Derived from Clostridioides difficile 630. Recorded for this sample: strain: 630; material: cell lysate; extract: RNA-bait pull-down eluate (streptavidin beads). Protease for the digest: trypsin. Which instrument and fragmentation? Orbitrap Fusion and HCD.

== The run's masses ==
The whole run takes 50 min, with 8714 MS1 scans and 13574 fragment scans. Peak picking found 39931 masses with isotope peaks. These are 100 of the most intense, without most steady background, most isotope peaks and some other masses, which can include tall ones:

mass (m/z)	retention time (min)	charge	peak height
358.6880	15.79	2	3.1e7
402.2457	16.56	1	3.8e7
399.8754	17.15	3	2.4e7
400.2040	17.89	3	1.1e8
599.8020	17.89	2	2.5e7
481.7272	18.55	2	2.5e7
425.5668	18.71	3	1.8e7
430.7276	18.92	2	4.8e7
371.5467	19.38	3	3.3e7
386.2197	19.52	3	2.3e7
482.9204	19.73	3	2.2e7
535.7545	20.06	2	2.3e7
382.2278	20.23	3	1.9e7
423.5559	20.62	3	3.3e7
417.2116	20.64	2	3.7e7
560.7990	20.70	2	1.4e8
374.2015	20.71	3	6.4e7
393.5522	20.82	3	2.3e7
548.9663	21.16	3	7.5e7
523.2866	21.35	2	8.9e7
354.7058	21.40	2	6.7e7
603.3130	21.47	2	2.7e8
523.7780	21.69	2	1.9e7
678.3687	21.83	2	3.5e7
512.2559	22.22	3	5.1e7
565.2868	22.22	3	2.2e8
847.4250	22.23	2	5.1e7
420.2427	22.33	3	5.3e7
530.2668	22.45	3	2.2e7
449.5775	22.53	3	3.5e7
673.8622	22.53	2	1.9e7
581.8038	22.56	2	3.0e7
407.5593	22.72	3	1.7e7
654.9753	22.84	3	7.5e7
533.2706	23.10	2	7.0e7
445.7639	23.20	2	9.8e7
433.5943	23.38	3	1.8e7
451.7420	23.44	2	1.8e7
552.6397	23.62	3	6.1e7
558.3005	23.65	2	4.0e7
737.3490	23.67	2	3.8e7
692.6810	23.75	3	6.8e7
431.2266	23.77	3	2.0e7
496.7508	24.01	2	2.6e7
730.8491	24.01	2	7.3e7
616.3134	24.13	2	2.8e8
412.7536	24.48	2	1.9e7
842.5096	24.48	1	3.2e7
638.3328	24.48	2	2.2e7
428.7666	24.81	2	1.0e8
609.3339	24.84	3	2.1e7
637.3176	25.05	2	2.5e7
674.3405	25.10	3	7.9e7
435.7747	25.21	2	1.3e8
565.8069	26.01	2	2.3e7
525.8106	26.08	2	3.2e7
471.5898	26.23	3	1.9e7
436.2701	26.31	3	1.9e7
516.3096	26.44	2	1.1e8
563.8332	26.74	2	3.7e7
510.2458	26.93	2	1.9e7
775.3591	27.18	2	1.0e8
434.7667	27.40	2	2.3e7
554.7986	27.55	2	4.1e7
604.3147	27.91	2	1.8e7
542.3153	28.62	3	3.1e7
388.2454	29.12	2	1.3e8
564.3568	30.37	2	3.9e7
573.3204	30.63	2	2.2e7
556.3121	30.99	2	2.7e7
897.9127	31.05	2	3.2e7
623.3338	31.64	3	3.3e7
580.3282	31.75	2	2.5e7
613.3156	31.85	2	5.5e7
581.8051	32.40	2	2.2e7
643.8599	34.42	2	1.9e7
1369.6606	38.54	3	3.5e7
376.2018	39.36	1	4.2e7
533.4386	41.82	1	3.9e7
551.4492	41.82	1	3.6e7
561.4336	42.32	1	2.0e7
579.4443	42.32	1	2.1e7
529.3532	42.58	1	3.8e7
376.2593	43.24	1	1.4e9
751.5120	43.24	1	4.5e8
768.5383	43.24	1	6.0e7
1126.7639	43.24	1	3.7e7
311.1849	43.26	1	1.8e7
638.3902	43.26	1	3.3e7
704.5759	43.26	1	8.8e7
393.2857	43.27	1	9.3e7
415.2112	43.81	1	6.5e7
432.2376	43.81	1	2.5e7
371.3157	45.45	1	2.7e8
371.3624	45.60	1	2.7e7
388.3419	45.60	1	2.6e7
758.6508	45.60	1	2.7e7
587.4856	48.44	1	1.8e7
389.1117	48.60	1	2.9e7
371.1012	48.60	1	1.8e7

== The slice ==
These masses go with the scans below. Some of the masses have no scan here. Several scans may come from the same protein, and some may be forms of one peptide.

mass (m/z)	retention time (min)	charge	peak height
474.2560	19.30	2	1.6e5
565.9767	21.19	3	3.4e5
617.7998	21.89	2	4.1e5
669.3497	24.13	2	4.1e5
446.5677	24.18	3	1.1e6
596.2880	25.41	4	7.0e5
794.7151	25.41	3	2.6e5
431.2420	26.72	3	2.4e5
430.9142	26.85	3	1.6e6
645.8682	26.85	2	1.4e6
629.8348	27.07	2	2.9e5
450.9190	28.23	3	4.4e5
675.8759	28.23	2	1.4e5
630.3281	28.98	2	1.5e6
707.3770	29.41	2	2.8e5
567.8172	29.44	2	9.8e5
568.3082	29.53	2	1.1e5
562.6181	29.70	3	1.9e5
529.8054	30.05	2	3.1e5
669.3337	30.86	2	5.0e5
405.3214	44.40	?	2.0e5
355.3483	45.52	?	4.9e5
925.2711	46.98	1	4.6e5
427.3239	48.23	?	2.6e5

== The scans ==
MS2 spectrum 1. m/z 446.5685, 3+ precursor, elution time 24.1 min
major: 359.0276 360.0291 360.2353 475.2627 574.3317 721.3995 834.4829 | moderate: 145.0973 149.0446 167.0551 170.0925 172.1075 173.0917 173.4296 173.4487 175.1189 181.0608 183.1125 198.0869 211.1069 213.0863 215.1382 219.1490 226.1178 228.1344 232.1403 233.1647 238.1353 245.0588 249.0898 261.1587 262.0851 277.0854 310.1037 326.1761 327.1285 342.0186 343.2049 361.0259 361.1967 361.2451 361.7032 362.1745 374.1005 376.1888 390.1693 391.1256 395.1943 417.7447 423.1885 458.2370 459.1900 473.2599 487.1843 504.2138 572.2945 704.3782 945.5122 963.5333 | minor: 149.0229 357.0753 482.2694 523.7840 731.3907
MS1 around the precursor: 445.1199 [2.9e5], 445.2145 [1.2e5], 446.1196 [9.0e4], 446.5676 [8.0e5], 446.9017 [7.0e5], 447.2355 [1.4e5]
Marked peaks: 175.1189 is y1 +R | 232.1403 is y2 +G | 360.2353 is y3 +K | 475.2627 is y4 +D | 238.1353 is y4^2+ | 574.3317 is y5 +V | 721.3995 is y6 +F | 834.4829 is y7 +I | 417.7447 is y7^2+ | 963.5333 is y8 +E | 482.2694 is y8^2+ | 228.1344 is b2 +LN | 504.2138 is b4 +M[Oxidation]E | 343.2049 is y3-NH3 | 172.1075 is y3-NH3^2+ | 458.2370 is y4-NH3 | 704.3782 is y6-NH3 | 945.5122 is y8-H2O | 473.2599 is y8-H2O^2+ | 211.1069 is b2-NH3 | 487.1843 is b4-NH3 | 233.1647 is internal IF-CO | 249.0898 is internal M[Oxidation]E-CO | 261.1587 is internal IF | 262.0851 is internal NM[Oxidation] | 277.0854 is internal M[Oxidation]E | 390.1693 is internal M[Oxidation]EI | 391.1256 is internal NM[Oxidation]E
Assignment: LNM[Oxidation]EIFVDKGR 99%
Source protein: DNA-directed RNA polymerase subunit alpha (rpoA, Q18CI5)

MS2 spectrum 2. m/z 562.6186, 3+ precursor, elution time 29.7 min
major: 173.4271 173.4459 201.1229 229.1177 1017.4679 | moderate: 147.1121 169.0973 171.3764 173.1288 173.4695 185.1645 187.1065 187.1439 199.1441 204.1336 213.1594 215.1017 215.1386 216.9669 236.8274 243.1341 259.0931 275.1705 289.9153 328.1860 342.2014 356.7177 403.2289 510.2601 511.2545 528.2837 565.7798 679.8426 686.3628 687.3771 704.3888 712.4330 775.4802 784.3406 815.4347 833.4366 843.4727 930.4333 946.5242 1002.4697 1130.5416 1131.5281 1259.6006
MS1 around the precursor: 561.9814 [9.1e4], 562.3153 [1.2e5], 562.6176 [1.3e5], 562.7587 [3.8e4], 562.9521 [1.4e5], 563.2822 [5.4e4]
Marked peaks: 147.1121 is y1 +K | 204.1336 is y2 +G | 686.3628 is y5 +YRY | 930.4333 is y7 +ED | 1017.4679 is y8 +S | 1130.5416 is y9 +L | 565.7798 is y9^2+ | 1259.6006 is y10 +E | 679.8426 is y11^2+ +V | 215.1017 is b2 +VD | 328.1860 is b3 +I | 187.1065 is a2 | 342.2014 is internal IVE
Assignment: VDIVELSEDYRYGK 99%
Source protein: DNA-directed RNA polymerase subunit alpha (rpoA, Q18CI5)
Apparently also in the isolation window: QAIQSPLLETSIQGAK, 3+, precursor 561.98. Ions: 275.1705 is y3 | 403.2289 is y4 | 833.4366 is y8 | 946.5242 is y9

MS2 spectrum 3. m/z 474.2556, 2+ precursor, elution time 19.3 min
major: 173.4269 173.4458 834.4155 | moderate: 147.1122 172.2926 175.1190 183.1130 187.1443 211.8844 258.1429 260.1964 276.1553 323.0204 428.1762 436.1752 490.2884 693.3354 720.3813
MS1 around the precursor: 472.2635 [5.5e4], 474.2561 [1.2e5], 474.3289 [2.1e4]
Marked peaks: 147.1122 is y1 +K | 276.1553 is y2 +E | 490.2884 is y4 +TI | 720.3813 is y6 +ET | 834.4155 is y7 +N | 258.1429 is y2-H2O
Assignment: INETTIEK 99%
Source protein: Riboflavin biosynthesis protein RibBA (ribBA, Q186Q4)

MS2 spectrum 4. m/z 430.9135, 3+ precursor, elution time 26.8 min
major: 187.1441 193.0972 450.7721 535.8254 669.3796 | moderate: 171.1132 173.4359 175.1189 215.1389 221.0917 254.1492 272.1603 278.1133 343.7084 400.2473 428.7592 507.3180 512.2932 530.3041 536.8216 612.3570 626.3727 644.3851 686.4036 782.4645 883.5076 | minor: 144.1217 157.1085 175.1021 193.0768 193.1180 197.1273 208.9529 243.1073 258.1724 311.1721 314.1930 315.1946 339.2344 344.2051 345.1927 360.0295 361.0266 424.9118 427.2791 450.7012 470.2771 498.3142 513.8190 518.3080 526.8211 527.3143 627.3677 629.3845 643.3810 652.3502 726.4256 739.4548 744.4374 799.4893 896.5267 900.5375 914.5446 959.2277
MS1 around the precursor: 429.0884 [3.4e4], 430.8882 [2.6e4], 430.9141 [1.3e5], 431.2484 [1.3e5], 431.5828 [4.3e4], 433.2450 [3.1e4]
Marked peaks: 175.1189 is y1 +R | 258.1724 is y4^2+ +ALR | 629.3845 is y5 +N | 315.1946 is y5^2+ | 686.4036 is y6 +G | 343.7084 is y6^2+ | 799.4893 is y7 +I | 400.2473 is y7^2+ | 900.5375 is y8 +T | 450.7721 is y8^2+ | 507.3180 is y9^2+ +I | 535.8254 is y10^2+ +G | 221.0917 is b2 +GY | 278.1133 is b3 +G | 157.1085 is y1-H2O | 314.1930 is y2-NH3 | 427.2791 is y3-NH3 | 498.3142 is y4-NH3 | 612.3570 is y5-NH3 | 669.3796 is y6-NH3 | 782.4645 is y7-NH3 | 883.5076 is y8-NH3 | 526.8211 is y10-H2O^2+ | 527.3143 is y10-NH3^2+ | 193.0972 is a2 | 424.9118 is precursor-H2O^3+ | 171.1132 is internal GI | 187.1441 is internal IT-CO | 197.1273 is internal IT-H2O | 215.1389 is internal IT | 243.1073 is internal GNA | 254.1492 is internal GIT-H2O | 272.1603 is internal GIT
Assignment: GYGITIGNALRR 99%
Source protein: DNA-directed RNA polymerase subunit alpha (rpoA, Q18CI5)

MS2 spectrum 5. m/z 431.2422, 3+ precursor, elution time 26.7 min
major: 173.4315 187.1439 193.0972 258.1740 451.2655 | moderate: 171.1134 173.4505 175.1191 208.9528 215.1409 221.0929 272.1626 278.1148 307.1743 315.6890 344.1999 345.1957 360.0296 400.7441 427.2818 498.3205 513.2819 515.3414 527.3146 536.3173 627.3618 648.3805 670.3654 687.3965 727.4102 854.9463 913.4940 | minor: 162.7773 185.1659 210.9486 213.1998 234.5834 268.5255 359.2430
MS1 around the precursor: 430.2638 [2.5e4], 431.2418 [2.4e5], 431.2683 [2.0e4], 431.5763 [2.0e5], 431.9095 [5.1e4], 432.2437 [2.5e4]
Relative to scan 4, the neutral mass is about 0.99 Da heavier. Shared peaks include that scan's b2, b3, y1 and y4^2+. Shifted by that mass, divided by the ion's charge: scan 4's y5^2+ to 315.6890, y6 to 687.3965, y6^2+ to 344.1999, y7^2+ to 400.7441, y8^2+ to 451.2655.
Marked peaks: 175.1191 is y1 +R | 515.3414 is y4 +ALR | 258.1740 is y4^2+ | 315.6890 is y5^2+ +N[Deamidated] | 687.3965 is y6 +G | 344.1999 is y6^2+ | 400.7441 is y7^2+ +I | 451.2655 is y8^2+ +T | 536.3173 is y10^2+ +GI | 221.0929 is b2 +GY | 278.1148 is b3 +G | 427.2818 is y3-NH3 | 498.3205 is y4-NH3 | 307.1743 is y5-NH3^2+ | 670.3654 is y6-NH3 | 527.3146 is y10-H2O^2+ | 193.0972 is a2 | 171.1134 is internal GI | 187.1439 is internal IT-CO | 215.1409 is internal IT | 272.1626 is internal GIT
Assignment: GYGITIGN[Deamidated]ALRR 99%
Source protein: DNA-directed RNA polymerase subunit alpha (rpoA, Q18CI5)

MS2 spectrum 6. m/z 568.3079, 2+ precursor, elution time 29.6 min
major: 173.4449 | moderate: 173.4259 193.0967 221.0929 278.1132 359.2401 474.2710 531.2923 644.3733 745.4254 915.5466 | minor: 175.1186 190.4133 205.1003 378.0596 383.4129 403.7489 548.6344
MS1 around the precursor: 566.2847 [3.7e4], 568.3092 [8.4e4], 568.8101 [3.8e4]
Relative to scan 5, the neutral mass is about 156.10 Da lighter. Shared peaks include scan 5's b2, b3 and y1. Shifted by that mass: scan 5's y4 to 359.2401 (y3 here), y6 to 531.2923 (y5 here).
Marked peaks: 175.1186 is y1 +R | 359.2401 is y3 +AL | 474.2710 is y4 +N[Deamidated] | 531.2923 is y5 +G | 644.3733 is y6 +I | 745.4254 is y7 +T | 221.0929 is b2 +GY | 278.1132 is b3 +G | 193.0967 is a2
Assignment: GYGITIGN[Deamidated]ALR 99%
Source protein: DNA-directed RNA polymerase subunit alpha (rpoA, Q18CI5)

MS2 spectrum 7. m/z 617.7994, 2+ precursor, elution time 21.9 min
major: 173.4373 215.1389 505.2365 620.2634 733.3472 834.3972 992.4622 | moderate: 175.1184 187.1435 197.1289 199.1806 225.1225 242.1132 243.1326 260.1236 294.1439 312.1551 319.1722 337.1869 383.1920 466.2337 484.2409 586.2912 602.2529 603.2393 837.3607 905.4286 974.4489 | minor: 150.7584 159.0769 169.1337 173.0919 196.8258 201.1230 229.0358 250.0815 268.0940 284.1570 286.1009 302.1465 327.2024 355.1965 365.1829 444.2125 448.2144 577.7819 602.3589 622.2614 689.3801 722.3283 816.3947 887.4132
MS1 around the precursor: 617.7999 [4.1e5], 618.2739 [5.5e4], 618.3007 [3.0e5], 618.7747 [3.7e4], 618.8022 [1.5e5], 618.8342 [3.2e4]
Marked peaks: 175.1184 is y1 +R | 319.1722 is y3 +GS | 448.2144 is y4 +E | 505.2365 is y5 +G | 620.2634 is y6 +D | 733.3472 is y7 +I | 834.3972 is y8 +T | 905.4286 is y9 +A | 992.4622 is y10 +S | 243.1326 is b2 +EL | 302.1465 is y3-NH3 | 602.2529 is y6-H2O | 603.2393 is y6-NH3 | 887.4132 is y9-H2O | 444.2125 is y9-H2O^2+ | 974.4489 is y10-H2O | 225.1225 is b2-H2O | 312.1551 is b3-H2O | 383.1920 is b4-H2O | 484.2409 is b5-H2O | 215.1389 is a2 | 159.0769 is internal SA | 173.0919 is internal AT | 201.1230 is internal LS | 242.1132 is internal SAT-H2O | 260.1236 is internal SAT
Assignment: ELSATIDGEGSR 99%
Source protein: DNA-directed RNA polymerase subunit alpha (rpoA, Q18CI5)

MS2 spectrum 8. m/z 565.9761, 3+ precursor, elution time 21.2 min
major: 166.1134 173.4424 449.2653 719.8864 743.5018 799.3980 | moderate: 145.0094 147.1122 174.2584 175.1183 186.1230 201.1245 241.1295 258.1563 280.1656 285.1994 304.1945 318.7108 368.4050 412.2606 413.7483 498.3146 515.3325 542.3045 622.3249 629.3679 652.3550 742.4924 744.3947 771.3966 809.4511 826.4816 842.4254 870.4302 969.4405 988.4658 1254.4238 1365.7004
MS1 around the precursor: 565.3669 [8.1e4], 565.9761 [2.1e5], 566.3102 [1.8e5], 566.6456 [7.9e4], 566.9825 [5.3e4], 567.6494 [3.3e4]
Marked peaks: 175.1183 is y1 +R | 166.1134 is y2^2+ +R | 280.1656 is y4^2+ +ID | 826.4816 is y7 +PGI | 413.7483 is y7^2+ | 449.2653 is y8^2+ +A | 719.8864 is y13^2+ | 258.1563 is b2 +TR | 799.3980 is b7 | 870.4302 is b8 +A | 1365.7004 is b13 | 542.3045 is y4-NH3 | 809.4511 is y7-NH3 | 241.1295 is b2-NH3 | 771.3966 is a7
Assignment: TRPVESEAPGIIDRR 90%
Source protein: ATP synthase subunit alpha (atpA, Q180W8)

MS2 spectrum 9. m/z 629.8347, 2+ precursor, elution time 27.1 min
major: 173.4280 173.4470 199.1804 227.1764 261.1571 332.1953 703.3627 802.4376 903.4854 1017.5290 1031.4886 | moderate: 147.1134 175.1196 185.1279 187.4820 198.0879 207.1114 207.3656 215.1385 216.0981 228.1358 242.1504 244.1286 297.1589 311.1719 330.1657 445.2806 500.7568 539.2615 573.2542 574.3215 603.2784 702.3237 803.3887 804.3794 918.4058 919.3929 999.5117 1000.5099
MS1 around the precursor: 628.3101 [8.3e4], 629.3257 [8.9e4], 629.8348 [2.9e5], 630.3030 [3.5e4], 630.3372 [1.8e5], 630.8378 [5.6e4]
Marked peaks: 147.1134 is y1 +K | 261.1571 is y2 +N | 332.1953 is y3 +A | 445.2806 is y4 +L | 574.3215 is y5 +E | 703.3627 is y6 +E | 802.4376 is y7 +V | 903.4854 is y8 +T | 1017.5290 is y9 +N | 242.1504 is b3 +AGI | 244.1286 is y2-NH3 | 999.5117 is y9-H2O | 1000.5099 is y9-NH3 | 500.7568 is y9-NH3^2+ | 185.1279 is internal LA | 198.0879 is internal NT-H2O | 216.0981 is internal NT | 228.1358 is internal IN | 330.1657 is internal TVE
Assignment: AGINTVEELANK 99%
Source protein: DNA-directed RNA polymerase subunit alpha (rpoA, Q18CI5)

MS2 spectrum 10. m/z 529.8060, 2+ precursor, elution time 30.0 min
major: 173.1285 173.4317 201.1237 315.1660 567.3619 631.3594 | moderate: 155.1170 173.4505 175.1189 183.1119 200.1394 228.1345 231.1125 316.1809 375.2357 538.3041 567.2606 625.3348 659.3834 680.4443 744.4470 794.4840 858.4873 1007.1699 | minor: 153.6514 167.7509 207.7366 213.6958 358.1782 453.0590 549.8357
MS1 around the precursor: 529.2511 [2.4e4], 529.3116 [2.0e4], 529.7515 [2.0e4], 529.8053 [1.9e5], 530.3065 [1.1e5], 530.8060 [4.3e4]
Marked peaks: 175.1189 is y1 +R | 631.3594 is y5 | 316.1809 is y5^2+ | 744.4470 is y6 +I | 858.4873 is y7 +N | 201.1237 is b2 +SL | 315.1660 is b3 +N | 567.3619 is y5-CH4SO | 680.4443 is y6-CH4SO | 794.4840 is y7-CH4SO | 183.1119 is b2-H2O | 173.1285 is a2 | 200.1394 is internal LN-CO | 228.1345 is internal LN | 358.1782 is internal PLM[Oxidation]
Assignment: SLNIPLM[Oxidation]VR 98%
Source protein: Riboflavin biosynthesis protein RibBA (ribBA, Q186Q4)

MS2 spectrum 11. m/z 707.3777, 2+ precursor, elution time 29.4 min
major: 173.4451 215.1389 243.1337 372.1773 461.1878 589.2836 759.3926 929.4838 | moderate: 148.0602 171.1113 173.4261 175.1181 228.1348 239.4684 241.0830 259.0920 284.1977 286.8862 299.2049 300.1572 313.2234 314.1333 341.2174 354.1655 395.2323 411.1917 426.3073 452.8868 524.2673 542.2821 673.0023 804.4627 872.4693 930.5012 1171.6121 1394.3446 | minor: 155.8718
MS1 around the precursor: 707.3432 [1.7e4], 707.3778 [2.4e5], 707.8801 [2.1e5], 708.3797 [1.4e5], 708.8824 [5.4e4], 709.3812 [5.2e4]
Marked peaks: 148.0602 is y1 +E | 461.1878 is y4 +PSE | 589.2836 is y5 +K | 759.3926 is y7 +GL | 872.4693 is y8 +L | 929.4838 is y9 +G | 1171.6121 is y11 +EL | 243.1337 is b2 +LE | 372.1773 is b3 +E | 542.2821 is b5 +LG | 259.0920 is y2-H2O | 354.1655 is b3-H2O | 524.2673 is b5-H2O | 215.1389 is a2 | 171.1113 is internal LG | 228.1348 is internal GLG | 284.1977 is internal LGL | 299.2049 is internal GLK | 300.1572 is internal ELG | 314.1333 is internal PSE | 341.2174 is internal LGLG
Assignment: LEELGLGLKPSEE 99%
Source protein: DNA-directed RNA polymerase subunit alpha (rpoA, Q18CI5)

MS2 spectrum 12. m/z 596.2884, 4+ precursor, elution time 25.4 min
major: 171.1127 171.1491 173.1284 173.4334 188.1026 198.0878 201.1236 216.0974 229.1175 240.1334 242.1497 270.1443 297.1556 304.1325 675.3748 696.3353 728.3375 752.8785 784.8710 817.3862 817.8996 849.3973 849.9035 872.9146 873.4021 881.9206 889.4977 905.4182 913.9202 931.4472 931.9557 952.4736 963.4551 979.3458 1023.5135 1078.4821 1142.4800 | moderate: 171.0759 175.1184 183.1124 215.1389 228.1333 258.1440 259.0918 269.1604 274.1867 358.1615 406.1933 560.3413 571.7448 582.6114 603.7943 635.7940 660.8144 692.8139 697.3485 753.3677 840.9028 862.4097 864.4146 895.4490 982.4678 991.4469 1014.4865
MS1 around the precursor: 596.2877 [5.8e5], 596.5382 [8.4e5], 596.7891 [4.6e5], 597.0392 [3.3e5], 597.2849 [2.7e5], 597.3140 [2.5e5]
Marked peaks: 175.1184 is y1 +R | 274.1867 is y2 +V | 406.1933 is y6^2+ | 1142.4800 is y9 +SED | 571.7448 is y9^2+ | 635.7940 is y10^2+ +K | 692.8139 is y11^2+ +N | 728.3375 is y12^2+ +A | 784.8710 is y13^2+ +L | 849.3973 is y14^2+ +E | 913.9202 is y15^2+ +E | 963.4551 is y16^2+ +V | 242.1497 is b3 +AGI | 862.4097 is y7-CH4SO | 991.4469 is y8-CH4SO | 1078.4821 is y9-CH4SO | 603.7943 is y10-CH4SO^2+ | 660.8144 is y11-CH4SO^2+ | 696.3353 is y12-CH4SO^2+ | 752.8785 is y13-CH4SO^2+ | 881.9206 is y15-CH4SO^2+ | 905.4182 is y15-NH3^2+ | 931.4472 is y16-CH4SO^2+ | 358.1615 is internal VEE | 849.9035 is y14^2+ 13C | 931.9557 is y16-CH4SO^2+ 13C
Assignment: AGINTVEELANKSEDDM[Oxidation]M[Oxidation]KVR 99%
Source protein: DNA-directed RNA polymerase subunit alpha (rpoA, Q18CI5)

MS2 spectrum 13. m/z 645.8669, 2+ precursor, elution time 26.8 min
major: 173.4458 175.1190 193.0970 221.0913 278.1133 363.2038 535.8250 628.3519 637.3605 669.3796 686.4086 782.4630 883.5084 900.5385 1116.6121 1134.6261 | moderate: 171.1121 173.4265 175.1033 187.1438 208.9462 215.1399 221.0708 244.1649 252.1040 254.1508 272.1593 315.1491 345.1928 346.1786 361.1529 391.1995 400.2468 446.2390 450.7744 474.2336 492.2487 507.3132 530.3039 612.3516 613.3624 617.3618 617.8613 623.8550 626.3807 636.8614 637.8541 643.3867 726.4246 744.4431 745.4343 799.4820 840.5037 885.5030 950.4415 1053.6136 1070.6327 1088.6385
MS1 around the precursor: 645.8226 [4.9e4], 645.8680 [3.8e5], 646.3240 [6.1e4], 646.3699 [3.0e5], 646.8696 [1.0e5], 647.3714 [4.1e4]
The same neutral mass as scan 4, at another charge and at about the same time. The peaks in common include that scan's y1, y6, y7, y7^2+, y8, y8^2+, y9^2+ and y10^2+.
Marked peaks: 175.1190 is y1 +R | 686.4086 is y6 | 799.4820 is y7 +I | 400.2468 is y7^2+ | 900.5385 is y8 +T | 450.7744 is y8^2+ | 507.3132 is y9^2+ +I | 1070.6327 is y10 +G | 535.8250 is y10^2+ | 617.3618 is y11^2+ +Y | 221.0913 is b2 +GY | 278.1133 is b3 +G | 391.1995 is b4 +I | 492.2487 is b5 +T | 1116.6121 is b11 | 612.3516 is y5-NH3 | 669.3796 is y6-NH3 | 782.4630 is y7-NH3 | 883.5084 is y8-NH3 | 1053.6136 is y10-NH3 | 474.2336 is b5-H2O | 193.0970 is a2 | 363.2038 is a4 | 636.8614 is precursor-H2O^2+ | 637.3605 is precursor-NH3^2+ | 171.1121 is internal GI | 187.1438 is internal IT-CO | 215.1399 is internal IT | 254.1508 is internal GIT-H2O | 272.1593 is internal GIT | 617.8613 is y11^2+ 13C
Assignment: GYGITIGNALRR 99%
Source protein: DNA-directed RNA polymerase subunit alpha (rpoA, Q18CI5)

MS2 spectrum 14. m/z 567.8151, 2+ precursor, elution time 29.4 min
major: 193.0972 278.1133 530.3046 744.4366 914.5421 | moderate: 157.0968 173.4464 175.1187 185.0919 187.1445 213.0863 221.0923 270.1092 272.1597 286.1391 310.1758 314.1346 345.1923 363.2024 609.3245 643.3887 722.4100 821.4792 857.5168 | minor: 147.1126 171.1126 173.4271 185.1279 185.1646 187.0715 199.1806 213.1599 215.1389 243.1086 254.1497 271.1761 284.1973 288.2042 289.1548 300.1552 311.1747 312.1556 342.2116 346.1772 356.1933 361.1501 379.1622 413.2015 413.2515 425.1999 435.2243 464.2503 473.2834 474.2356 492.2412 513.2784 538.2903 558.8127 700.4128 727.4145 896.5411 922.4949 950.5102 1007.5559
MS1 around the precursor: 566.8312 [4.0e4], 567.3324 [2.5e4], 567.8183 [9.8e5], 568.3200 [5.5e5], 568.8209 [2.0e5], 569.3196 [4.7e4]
Relative to scan 6, this peptide measures about 0.99 Da lighter. Recurring here: that scan's b2, b3 and y1. Moved by the same mass: scan 6's y4 to 473.2834, y5 to 530.3046, y6 to 643.3887, y7 to 744.4366.
Marked peaks: 175.1187 is y1 +R | 288.2042 is y2 +L | 473.2834 is y4 +NA | 530.3046 is y5 +G | 643.3887 is y6 +I | 744.4366 is y7 +T | 857.5168 is y8 +I | 914.5421 is y9 +G | 221.0923 is b2 +GY | 278.1133 is b3 +G | 492.2412 is b5 +IT | 271.1761 is y2-NH3 | 342.2116 is y3-NH3 | 513.2784 is y5-NH3 | 727.4145 is y7-NH3 | 474.2356 is b5-H2O | 193.0972 is a2 | 464.2503 is a5 | 558.8127 is precursor-H2O^2+ | 171.1126 is internal GI | 185.1279 is internal AL | 187.1445 is internal IT-CO | 215.1389 is internal IT | 243.1086 is internal GNA | 254.1497 is internal GIT-H2O | 272.1597 is internal GIT | 356.1933 is internal IGNA | 435.2243 is internal YGIT
Assignment: GYGITIGNALR 99%
Source protein: DNA-directed RNA polymerase subunit alpha (rpoA, Q18CI5)

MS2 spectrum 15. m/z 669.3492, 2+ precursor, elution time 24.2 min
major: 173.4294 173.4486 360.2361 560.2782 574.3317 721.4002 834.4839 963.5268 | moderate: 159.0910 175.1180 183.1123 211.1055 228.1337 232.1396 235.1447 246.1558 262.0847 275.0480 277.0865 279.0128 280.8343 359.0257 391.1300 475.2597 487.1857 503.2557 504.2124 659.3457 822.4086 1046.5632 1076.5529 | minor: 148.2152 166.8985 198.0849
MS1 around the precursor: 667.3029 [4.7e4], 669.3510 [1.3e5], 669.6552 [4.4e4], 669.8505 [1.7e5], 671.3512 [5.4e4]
Same neutral mass as scan 1, at another charge and at about the same time. Recurring here: that scan's y1, y2, y3, y4, y5, y6, y7 and y8.
Marked peaks: 175.1180 is y1 +R | 232.1396 is y2 +G | 360.2361 is y3 +K | 475.2597 is y4 +D | 574.3317 is y5 +V | 721.4002 is y6 +F | 834.4839 is y7 +I | 963.5268 is y8 +E | 228.1337 is b2 +LN | 504.2124 is b4 +M[Oxidation]E | 1046.5632 is y9-CH4SO | 211.1055 is b2-NH3 | 487.1857 is b4-NH3 | 262.0847 is internal NM[Oxidation] | 277.0865 is internal M[Oxidation]E | 391.1300 is internal NM[Oxidation]E
Assignment: LNM[Oxidation]EIFVDKGR 99%
Source protein: DNA-directed RNA polymerase subunit alpha (rpoA, Q18CI5)

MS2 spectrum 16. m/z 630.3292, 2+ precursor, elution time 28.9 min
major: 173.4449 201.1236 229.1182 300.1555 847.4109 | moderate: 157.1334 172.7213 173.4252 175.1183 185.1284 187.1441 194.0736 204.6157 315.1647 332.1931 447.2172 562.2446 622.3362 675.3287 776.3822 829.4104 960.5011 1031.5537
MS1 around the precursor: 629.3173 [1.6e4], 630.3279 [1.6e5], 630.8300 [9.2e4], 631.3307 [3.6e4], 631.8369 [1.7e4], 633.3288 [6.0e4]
Marked peaks: 332.1931 is y3 +NAK | 447.2172 is y4 +D | 562.2446 is y5 +D | 675.3287 is y6 +L | 776.3822 is y7 +T | 847.4109 is y8 +A | 960.5011 is y9 +I | 1031.5537 is y10 +A | 229.1182 is b2 +DL | 300.1555 is b3 +A | 315.1647 is y3-NH3 | 829.4104 is y8-H2O | 201.1236 is a2 | 157.1334 is internal LA-CO | 185.1284 is internal LA
Assignment: DLAIATLDDNAK 99%
Source protein: DNA-directed RNA polymerase subunit alpha (rpoA, Q18CI5)

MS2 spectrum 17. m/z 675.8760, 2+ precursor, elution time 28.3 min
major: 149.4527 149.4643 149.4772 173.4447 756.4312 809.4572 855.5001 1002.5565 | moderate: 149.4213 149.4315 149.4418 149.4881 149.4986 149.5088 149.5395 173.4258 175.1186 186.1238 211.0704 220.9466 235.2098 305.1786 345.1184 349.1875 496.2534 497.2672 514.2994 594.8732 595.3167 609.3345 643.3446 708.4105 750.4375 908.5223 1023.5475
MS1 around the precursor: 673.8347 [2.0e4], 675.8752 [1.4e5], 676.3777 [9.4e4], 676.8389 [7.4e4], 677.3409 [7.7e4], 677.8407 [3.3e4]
Marked peaks: 175.1186 is y1 +R | 514.2994 is y4 +PLE | 643.3446 is y5 +E | 756.4312 is y6 +I | 855.5001 is y7 +V | 1002.5565 is y8 +F | 349.1875 is b3 +YGK | 496.2534 is b4 +F | 595.3167 is b5 +V | 708.4105 is b6 +I | 497.2672 is y4-NH3
Assignment: YGKFVIEPLER 99%
Source protein: DNA-directed RNA polymerase subunit alpha (rpoA, Q18CI5)

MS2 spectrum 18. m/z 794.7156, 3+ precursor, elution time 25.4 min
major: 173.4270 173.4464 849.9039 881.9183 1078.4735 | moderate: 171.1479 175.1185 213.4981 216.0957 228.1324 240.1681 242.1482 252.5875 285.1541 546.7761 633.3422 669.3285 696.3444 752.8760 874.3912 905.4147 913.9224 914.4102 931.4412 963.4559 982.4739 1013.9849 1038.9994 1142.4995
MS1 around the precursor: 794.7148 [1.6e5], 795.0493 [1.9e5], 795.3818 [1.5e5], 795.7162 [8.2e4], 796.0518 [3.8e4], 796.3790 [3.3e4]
The same neutral mass as scan 12, in a different charge state and at about the same time. Shared peaks include scan 12's b3, y1, y9, y15^2+ and y16^2+.
Marked peaks: 175.1185 is y1 +R | 696.3444 is y5 | 1142.4995 is y9 | 913.9224 is y15^2+ | 963.4559 is y16^2+ +V | 1013.9849 is y17^2+ +T | 242.1482 is b3 +AGI | 881.9183 is y15-CH4SO^2+ | 905.4147 is y15-NH3^2+
Assignment: AGINTVEELANKSEDDM[Oxidation]M[Oxidation]KVR 90%
Source protein: DNA-directed RNA polymerase subunit alpha (rpoA, Q18CI5)

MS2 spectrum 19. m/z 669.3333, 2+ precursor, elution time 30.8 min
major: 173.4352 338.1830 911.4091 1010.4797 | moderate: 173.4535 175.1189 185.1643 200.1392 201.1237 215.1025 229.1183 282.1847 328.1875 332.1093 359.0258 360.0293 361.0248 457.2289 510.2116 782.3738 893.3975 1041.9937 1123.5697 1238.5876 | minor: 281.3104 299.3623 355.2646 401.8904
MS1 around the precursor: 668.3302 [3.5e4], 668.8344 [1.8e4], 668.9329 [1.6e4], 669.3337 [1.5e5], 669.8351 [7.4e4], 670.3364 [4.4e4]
Compared with scan 2, the neutral mass is about 348.18 Da lighter. The peaks in common include that scan's b2 and b3. Shifted by that mass: scan 2's y5 to 338.1830 (y2 here), y9 to 782.3738 (y6 here), y10 to 911.4091 (y7 here).
Marked peaks: 175.1189 is y1 +R | 338.1830 is y2 +Y | 782.3738 is y6 | 911.4091 is y7 +E | 1010.4797 is y8 +V | 1123.5697 is y9 +I | 1238.5876 is y10 +D | 215.1025 is b2 +VD | 328.1875 is b3 +I | 893.3975 is y7-H2O | 201.1237 is internal LS | 229.1183 is internal DI | 332.1093 is internal SED | 457.2289 is internal DIVE
Assignment: VDIVELSEDYR 99%
Source protein: DNA-directed RNA polymerase subunit alpha (rpoA, Q18CI5)

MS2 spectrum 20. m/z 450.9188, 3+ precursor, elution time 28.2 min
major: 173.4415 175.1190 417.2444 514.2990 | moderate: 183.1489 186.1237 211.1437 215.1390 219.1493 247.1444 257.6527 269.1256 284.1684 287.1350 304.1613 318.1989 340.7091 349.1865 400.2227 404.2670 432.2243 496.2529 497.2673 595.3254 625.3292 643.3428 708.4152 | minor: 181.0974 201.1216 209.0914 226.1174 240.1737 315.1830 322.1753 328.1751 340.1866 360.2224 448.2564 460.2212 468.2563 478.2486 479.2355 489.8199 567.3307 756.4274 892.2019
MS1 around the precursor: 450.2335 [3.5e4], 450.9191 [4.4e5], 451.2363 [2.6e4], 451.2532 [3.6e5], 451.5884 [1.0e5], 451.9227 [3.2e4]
The same neutral mass as scan 17, in a different charge state and at about the same time. Recurring here: scan 17's b3, b4, b5, b6, y1, y4, y5 and y6.
Marked peaks: 175.1190 is y1 +R | 304.1613 is y2 +E | 417.2444 is y3 +L | 514.2990 is y4 +P | 257.6527 is y4^2+ | 643.3428 is y5 +E | 322.1753 is y5^2+ | 756.4274 is y6 +I | 349.1865 is b3 +YGK | 496.2529 is b4 +F | 595.3254 is b5 +V | 708.4152 is b6 +I | 287.1350 is y2-NH3 | 400.2227 is y3-NH3 | 497.2673 is y4-NH3 | 625.3292 is y5-H2O | 478.2486 is b4-H2O | 479.2355 is b4-NH3 | 567.3307 is a5 | 183.1489 is internal PL-CO | 186.1237 is internal GK | 211.1437 is internal PL | 219.1493 is internal FV-CO | 247.1444 is internal FV | 340.1866 is internal IEP
Assignment: YGKFVIEPLER 99%
Source protein: DNA-directed RNA polymerase subunit alpha (rpoA, Q18CI5)

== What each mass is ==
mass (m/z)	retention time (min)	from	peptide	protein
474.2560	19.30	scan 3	INETTIEK	ribBA
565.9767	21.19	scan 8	TRPVESEAPGIIDRR	atpA
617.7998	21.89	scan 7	ELSATIDGEGSR	rpoA
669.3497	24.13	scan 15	LNM[Oxidation]EIFVDKGR	rpoA
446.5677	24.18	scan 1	LNM[Oxidation]EIFVDKGR	rpoA
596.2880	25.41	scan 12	AGINTVEELANKSEDDM[Oxidation]M[Oxidation]KVR	rpoA
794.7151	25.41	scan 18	AGINTVEELANKSEDDM[Oxidation]M[Oxidation]KVR	rpoA
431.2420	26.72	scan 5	GYGITIGN[Deamidated]ALRR	rpoA
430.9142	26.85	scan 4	GYGITIGNALRR	rpoA
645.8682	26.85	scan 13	GYGITIGNALRR	rpoA
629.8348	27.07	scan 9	AGINTVEELANK	rpoA
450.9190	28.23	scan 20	YGKFVIEPLER	rpoA
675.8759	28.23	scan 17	YGKFVIEPLER	rpoA
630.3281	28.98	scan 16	DLAIATLDDNAK	rpoA
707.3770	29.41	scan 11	LEELGLGLKPSEE	rpoA
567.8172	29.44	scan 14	GYGITIGNALR	rpoA
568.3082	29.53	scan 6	GYGITIGN[Deamidated]ALR	rpoA
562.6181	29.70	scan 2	VDIVELSEDYRYGK	rpoA
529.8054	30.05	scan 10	SLNIPLM[Oxidation]VR	ribBA
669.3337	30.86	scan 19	VDIVELSEDYR	rpoA
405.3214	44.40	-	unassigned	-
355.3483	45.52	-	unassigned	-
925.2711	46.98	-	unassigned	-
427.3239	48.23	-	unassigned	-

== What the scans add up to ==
- Scans 1, 2, 4, 5, 6, 7, 9, 11, 12, 13, 14, 15, 16, 17, 18, 19 and 20: 11 peptides of DNA-directed RNA polymerase subunit alpha (rpoA, Q18CI5). These scans cover residues 9-42, 84-95, 124-146, 269-289 and 303-315 of its 315 residues.
- Scans 3 and 10: 2 peptides of Riboflavin biosynthesis protein RibBA (ribBA, Q186Q4). These scans cover residues 66-74 and 199-206 of its 397 residues.